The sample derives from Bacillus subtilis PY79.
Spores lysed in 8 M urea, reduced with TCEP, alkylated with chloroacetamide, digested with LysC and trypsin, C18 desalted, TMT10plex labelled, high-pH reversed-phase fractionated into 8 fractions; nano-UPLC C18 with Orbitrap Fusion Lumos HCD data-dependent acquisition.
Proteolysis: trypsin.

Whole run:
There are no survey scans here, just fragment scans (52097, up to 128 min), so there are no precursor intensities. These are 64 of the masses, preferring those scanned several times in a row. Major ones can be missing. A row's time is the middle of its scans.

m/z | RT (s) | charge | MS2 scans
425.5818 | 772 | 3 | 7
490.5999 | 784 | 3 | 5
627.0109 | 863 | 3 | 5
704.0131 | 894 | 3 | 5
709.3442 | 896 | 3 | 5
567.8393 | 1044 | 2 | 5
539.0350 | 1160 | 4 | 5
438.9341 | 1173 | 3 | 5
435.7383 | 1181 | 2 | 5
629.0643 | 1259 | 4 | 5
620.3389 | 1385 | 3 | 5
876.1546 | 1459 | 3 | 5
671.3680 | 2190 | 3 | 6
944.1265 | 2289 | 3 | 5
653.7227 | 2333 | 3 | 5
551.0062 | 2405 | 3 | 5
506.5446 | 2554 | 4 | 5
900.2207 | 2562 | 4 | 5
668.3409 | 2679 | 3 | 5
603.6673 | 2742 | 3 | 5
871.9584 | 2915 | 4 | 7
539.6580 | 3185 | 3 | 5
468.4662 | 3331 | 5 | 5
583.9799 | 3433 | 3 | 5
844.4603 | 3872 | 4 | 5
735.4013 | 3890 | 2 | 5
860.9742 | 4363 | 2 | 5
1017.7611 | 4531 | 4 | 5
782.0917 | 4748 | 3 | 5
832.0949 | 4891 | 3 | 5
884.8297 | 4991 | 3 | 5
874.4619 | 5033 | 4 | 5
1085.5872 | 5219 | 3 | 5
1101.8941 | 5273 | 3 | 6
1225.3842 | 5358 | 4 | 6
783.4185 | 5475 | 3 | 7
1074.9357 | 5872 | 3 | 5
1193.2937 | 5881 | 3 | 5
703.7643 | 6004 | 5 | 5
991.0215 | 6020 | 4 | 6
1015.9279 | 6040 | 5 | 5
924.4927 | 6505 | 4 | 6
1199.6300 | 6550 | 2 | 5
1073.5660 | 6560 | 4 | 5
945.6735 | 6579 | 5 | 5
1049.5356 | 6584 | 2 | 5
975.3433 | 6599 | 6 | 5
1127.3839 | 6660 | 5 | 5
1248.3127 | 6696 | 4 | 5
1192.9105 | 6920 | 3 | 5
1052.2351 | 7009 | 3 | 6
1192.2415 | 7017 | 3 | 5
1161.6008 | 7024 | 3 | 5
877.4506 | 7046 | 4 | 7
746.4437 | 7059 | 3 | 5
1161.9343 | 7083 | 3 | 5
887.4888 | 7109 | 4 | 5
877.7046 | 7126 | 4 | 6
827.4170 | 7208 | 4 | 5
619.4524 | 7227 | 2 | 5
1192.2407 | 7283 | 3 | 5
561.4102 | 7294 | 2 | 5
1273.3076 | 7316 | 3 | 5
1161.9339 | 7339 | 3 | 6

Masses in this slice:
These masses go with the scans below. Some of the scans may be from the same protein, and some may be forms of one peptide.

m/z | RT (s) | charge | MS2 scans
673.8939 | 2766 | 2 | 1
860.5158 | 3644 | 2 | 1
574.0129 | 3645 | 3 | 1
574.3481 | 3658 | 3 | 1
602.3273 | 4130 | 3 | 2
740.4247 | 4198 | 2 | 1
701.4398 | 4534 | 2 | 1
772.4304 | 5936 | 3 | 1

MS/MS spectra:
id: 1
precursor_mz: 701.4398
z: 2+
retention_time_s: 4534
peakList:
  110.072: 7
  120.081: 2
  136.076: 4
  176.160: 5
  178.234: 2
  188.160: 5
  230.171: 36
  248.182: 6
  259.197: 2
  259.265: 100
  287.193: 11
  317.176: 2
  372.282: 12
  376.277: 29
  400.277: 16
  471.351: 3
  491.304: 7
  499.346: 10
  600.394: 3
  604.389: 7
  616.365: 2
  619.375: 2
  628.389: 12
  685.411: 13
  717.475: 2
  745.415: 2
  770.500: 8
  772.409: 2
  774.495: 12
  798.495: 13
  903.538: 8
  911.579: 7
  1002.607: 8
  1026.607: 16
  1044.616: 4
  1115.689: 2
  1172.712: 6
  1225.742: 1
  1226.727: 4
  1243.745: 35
Peaks accounted for: {"376.277": "y1 +K[TMT6plex]", "491.304": "y2 +D", "604.389": "y3 +L", "717.475": "y4 +L", "774.495": "y5 +G", "903.538": "y6 +E", "1002.607": "y7 +V", "1115.689": "y8 +I", "287.193": "b1 +[TMT6plex]-G", "400.277": "b2 +I", "499.346": "b3 +V", "628.389": "b4 +E", "685.411": "b5 +G", "798.495": "b6 +L", "911.579": "b7 +L", "1026.607": "b8 +D", "259.197": "a1", "372.282": "a2", "471.351": "a3", "600.394": "a4", "770.500": "a6", "230.171": "tag ion"}
What it could be:
1. [TMT6plex]-GIVEGLLDK[TMT6plex] - high, 99%
Protein: Phenylalanine--tRNA ligase beta subunit (pheT, P17922)

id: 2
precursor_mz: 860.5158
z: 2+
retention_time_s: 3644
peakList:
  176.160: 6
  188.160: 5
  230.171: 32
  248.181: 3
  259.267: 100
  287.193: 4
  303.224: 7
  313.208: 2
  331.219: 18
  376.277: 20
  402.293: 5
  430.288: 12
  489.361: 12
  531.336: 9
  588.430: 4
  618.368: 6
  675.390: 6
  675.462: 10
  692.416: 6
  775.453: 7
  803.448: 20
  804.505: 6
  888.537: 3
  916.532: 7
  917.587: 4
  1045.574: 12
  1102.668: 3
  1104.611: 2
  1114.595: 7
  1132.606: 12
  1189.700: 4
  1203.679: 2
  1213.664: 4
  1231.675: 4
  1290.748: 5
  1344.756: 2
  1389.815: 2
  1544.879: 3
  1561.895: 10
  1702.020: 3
Peaks accounted for: {"376.277": "y1 +K[TMT6plex]", "489.361": "y2 +I", "588.430": "y3 +V", "675.462": "y4 +S", "804.505": "y5 +E", "917.587": "y6 +L", "1102.668": "y8 +GQ", "1189.700": "y9 +S", "1290.748": "y10 +T", "1389.815": "y11 +V", "331.219": "b1 +[TMT6plex]-T", "430.288": "b2 +V", "531.336": "b3 +T", "618.368": "b4 +S", "675.390": "b5 +G", "803.448": "b6 +Q", "916.532": "b7 +L", "1045.574": "b8 +E", "1132.606": "b9 +S", "1231.675": "b10 +V", "1344.756": "b11 +I", "1114.595": "b9-H2O", "1213.664": "b10-H2O", "303.224": "a1", "402.293": "a2", "775.453": "a6", "888.537": "a7", "1104.611": "a9", "1203.679": "a10", "230.171": "tag ion"}
What it could be:
1. [TMT6plex]-TVTSGQLESVIK[TMT6plex] - high, 99%
Protein: Phenylalanine--tRNA ligase beta subunit (pheT, P17922)

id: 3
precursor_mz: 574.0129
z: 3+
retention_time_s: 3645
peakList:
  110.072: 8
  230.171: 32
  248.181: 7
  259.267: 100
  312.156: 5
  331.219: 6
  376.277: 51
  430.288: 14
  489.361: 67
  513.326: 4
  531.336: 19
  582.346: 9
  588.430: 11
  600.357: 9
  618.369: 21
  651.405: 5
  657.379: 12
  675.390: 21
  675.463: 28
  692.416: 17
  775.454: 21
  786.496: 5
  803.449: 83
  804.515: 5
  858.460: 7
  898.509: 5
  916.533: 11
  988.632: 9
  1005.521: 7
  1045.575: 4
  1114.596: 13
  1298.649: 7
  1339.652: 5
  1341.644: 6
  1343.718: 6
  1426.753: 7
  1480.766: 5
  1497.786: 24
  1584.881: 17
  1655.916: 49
The same neutral mass as scan 2, at another charge and at about the same time. Shared peaks include scan 2's b5, b6, b7, b8, y1, y2, y3 and y4.
Peaks accounted for: {"376.277": "y1 +K[TMT6plex]", "489.361": "y2 +I", "588.430": "y3 +V", "675.463": "y4 +S", "331.219": "b1 +[TMT6plex]-T", "430.288": "b2 +V", "531.336": "b3 +T", "618.369": "b4 +S", "675.390": "b5 +G", "803.449": "b6 +Q", "916.533": "b7 +L", "1045.575": "b8 +E", "786.496": "y5-H2O", "513.326": "b3-H2O", "600.357": "b4-H2O", "657.379": "b5-H2O", "1114.596": "b9-H2O", "775.454": "a6", "230.171": "tag ion"}
What it could be:
1. [TMT6plex]-TVTSGQLESVIK[TMT6plex] - high, 99%
Protein: Phenylalanine--tRNA ligase beta subunit (pheT, P17922)

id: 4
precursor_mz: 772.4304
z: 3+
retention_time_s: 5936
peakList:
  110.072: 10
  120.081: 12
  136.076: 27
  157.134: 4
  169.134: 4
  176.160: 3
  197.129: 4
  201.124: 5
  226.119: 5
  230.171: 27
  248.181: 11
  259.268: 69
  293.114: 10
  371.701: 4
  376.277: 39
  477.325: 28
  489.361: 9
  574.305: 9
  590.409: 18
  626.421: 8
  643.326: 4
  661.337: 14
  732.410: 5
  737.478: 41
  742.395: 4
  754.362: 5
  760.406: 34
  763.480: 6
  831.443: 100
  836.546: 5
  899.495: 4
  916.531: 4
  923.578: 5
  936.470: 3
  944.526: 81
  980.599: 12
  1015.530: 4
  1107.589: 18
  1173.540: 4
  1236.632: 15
Peaks accounted for: {"376.277": "y1 +K[TMT6plex]", "477.325": "y2 +T", "590.409": "y3 +L", "737.478": "y4 +F", "836.546": "y5 +V", "923.578": "y6 +S", "980.599": "y7 +G", "574.305": "b3 +[TMT6plex]-QTD", "661.337": "b4 +S", "760.406": "b5 +V", "831.443": "b6 +A", "944.526": "b7 +L", "1107.589": "b8 +Y", "1236.632": "b9 +E", "643.326": "b4-H2O", "742.395": "b5-H2O", "732.410": "a5", "916.531": "a7", "293.114": "int YE", "120.081": "imm. F", "136.076": "imm. Y", "230.171": "tag ion"}
What it could be:
1. [TMT6plex]-QTDSVALYEVGSVFLTK[TMT6plex] - fairly high, 90%
Protein: Phenylalanine--tRNA ligase beta subunit (pheT, P17922)

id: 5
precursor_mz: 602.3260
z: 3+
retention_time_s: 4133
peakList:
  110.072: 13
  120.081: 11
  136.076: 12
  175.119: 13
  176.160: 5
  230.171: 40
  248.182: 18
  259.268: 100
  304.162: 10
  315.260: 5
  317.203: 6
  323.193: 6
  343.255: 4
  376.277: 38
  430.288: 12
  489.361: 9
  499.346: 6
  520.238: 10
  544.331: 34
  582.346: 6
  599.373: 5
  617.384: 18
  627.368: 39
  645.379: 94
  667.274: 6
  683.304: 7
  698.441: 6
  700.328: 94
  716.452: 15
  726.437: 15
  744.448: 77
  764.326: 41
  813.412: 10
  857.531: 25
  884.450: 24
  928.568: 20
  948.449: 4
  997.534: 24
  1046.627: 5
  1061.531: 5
Peaks accounted for: {"175.119": "y1 +R", "304.162": "y2 +E", "520.238": "y4 +SE", "667.274": "y5 +M[Oxidation]", "764.326": "y6 +P", "948.449": "y8 +AL", "1061.531": "y9 +L", "317.203": "b1 +[TMT6plex]-S", "430.288": "b2 +L", "544.331": "b3 +N", "645.379": "b4 +T", "744.448": "b5 +V", "857.531": "b6 +L", "928.568": "b7 +A", "700.328": "y6-CH4SO", "813.412": "y7-CH4SO", "884.450": "y8-CH4SO", "997.534": "y9-CH4SO", "627.368": "b4-H2O", "726.437": "b5-H2O", "617.384": "a4", "716.452": "a5", "230.171": "tag ion"}
What it could be:
1. [TMT6plex]-SLNTVLALPM[Oxidation]SEER - high, 99%
Protein: Phenylalanine--tRNA ligase beta subunit (pheT, P17922)

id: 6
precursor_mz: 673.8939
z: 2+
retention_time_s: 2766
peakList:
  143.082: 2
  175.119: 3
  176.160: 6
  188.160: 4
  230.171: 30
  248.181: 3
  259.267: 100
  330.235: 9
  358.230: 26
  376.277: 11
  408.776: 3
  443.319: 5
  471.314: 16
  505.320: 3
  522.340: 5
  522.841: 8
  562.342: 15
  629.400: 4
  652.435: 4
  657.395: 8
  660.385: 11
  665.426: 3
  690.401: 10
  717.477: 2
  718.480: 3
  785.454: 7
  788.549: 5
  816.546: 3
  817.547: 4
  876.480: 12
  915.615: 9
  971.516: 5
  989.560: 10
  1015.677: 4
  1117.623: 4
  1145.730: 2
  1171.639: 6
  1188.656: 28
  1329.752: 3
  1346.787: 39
Peaks accounted for: {"376.277": "y1 +K[TMT6plex]", "505.320": "y2 +E", "562.342": "y3 +G", "690.401": "y4 +Q", "876.480": "y5 +W", "989.560": "y6 +L", "358.230": "b1 +[TMT6plex]-Q", "471.314": "b2 +L", "657.395": "b3 +W", "785.454": "b4 +Q", "971.516": "b6 +GE", "330.235": "a1", "443.319": "a2", "629.400": "a3", "1346.787": "p", "230.171": "tag ion"}
What it could be:
1. [TMT6plex]-QLWQGEK[TMT6plex] - high, 99%
Protein: Phenylalanine--tRNA ligase beta subunit (pheT, P17922)

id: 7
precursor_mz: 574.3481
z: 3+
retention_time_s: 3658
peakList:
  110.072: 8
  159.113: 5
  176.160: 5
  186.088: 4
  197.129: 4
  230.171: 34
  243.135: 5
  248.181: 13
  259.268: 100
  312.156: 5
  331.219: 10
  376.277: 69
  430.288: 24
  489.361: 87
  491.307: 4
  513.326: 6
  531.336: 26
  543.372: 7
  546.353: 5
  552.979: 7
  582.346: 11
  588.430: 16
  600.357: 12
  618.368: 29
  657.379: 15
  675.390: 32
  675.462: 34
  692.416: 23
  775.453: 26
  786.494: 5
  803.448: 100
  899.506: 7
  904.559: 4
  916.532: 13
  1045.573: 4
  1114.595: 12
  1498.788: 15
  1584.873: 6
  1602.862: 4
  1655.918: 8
Peaks accounted for: {"376.277": "y1 +K[TMT6plex]", "489.361": "y2 +I", "588.430": "y3 +V", "675.462": "y4 +S", "331.219": "b1 +[TMT6plex]-T", "430.288": "b2 +V", "531.336": "b3 +T", "618.368": "b4 +S", "675.390": "b5 +G", "803.448": "b6 +Q", "916.532": "b7 +L", "1045.573": "b8 +E", "786.494": "y5-H2O", "513.326": "b3-H2O", "600.357": "b4-H2O", "657.379": "b5-H2O", "899.506": "b7-NH3", "1114.595": "b9-H2O", "775.453": "a6", "186.088": "int GQ", "243.135": "int LE", "230.171": "tag ion"}
What it could be:
1. [TMT6plex]-TVTSGQLESVIK[TMT6plex] via the M+1 peak - high, 99%
Protein: Phenylalanine--tRNA ligase beta subunit (pheT, P17922)

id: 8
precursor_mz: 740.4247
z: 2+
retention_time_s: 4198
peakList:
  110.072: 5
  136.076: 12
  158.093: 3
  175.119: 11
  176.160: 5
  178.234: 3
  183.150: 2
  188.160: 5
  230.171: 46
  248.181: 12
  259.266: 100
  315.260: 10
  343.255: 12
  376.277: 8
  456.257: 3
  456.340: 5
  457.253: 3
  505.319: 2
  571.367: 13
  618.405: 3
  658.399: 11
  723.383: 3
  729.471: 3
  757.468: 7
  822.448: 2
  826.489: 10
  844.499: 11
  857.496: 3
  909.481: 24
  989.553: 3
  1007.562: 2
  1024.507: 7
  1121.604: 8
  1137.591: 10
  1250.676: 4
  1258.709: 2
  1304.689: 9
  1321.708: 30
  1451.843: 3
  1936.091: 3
Peaks accounted for: {"175.119": "y1 +R", "723.383": "y6", "822.448": "y7 +V", "909.481": "y8 +S", "1024.507": "y9 +D", "1137.591": "y10 +L", "343.255": "b1 +[TMT6plex]-L", "456.340": "b2 +L", "571.367": "b3 +D", "658.399": "b4 +S", "757.468": "b5 +V", "844.499": "b6 +S", "1007.562": "b7 +Y", "1121.604": "b8 +N", "158.093": "y1-NH3", "456.257": "y4-NH3", "826.489": "b6-H2O", "989.553": "b7-H2O", "315.260": "a1", "729.471": "a5", "136.076": "imm. Y", "230.171": "tag ion"}
What it could be:
1. [TMT6plex]-LLDSVSYNLAR - high, 99%
Protein: Phenylalanine--tRNA ligase beta subunit (pheT, P17922)

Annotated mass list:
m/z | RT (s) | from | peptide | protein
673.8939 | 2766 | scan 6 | [TMT6plex]-QLWQGEK[TMT6plex] | pheT
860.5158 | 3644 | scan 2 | [TMT6plex]-TVTSGQLESVIK[TMT6plex] | pheT
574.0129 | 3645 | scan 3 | [TMT6plex]-TVTSGQLESVIK[TMT6plex] | pheT
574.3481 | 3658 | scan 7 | [TMT6plex]-TVTSGQLESVIK[TMT6plex] via the M+1 peak | pheT
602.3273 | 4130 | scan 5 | [TMT6plex]-SLNTVLALPM[Oxidation]SEER | pheT
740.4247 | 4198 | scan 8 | [TMT6plex]-LLDSVSYNLAR | pheT
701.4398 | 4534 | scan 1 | [TMT6plex]-GIVEGLLDK[TMT6plex] | pheT
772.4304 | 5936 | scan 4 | [TMT6plex]-QTDSVALYEVGSVFLTK[TMT6plex] | pheT

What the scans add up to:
- Scans 1, 2, 3, 4, 5, 6, 7 and 8: 6 peptides of Phenylalanine--tRNA ligase beta subunit (pheT, P17922). These scans cover residues 537-550, 561-588, 611-617, 627-635 and 726-737 of its 804 residues.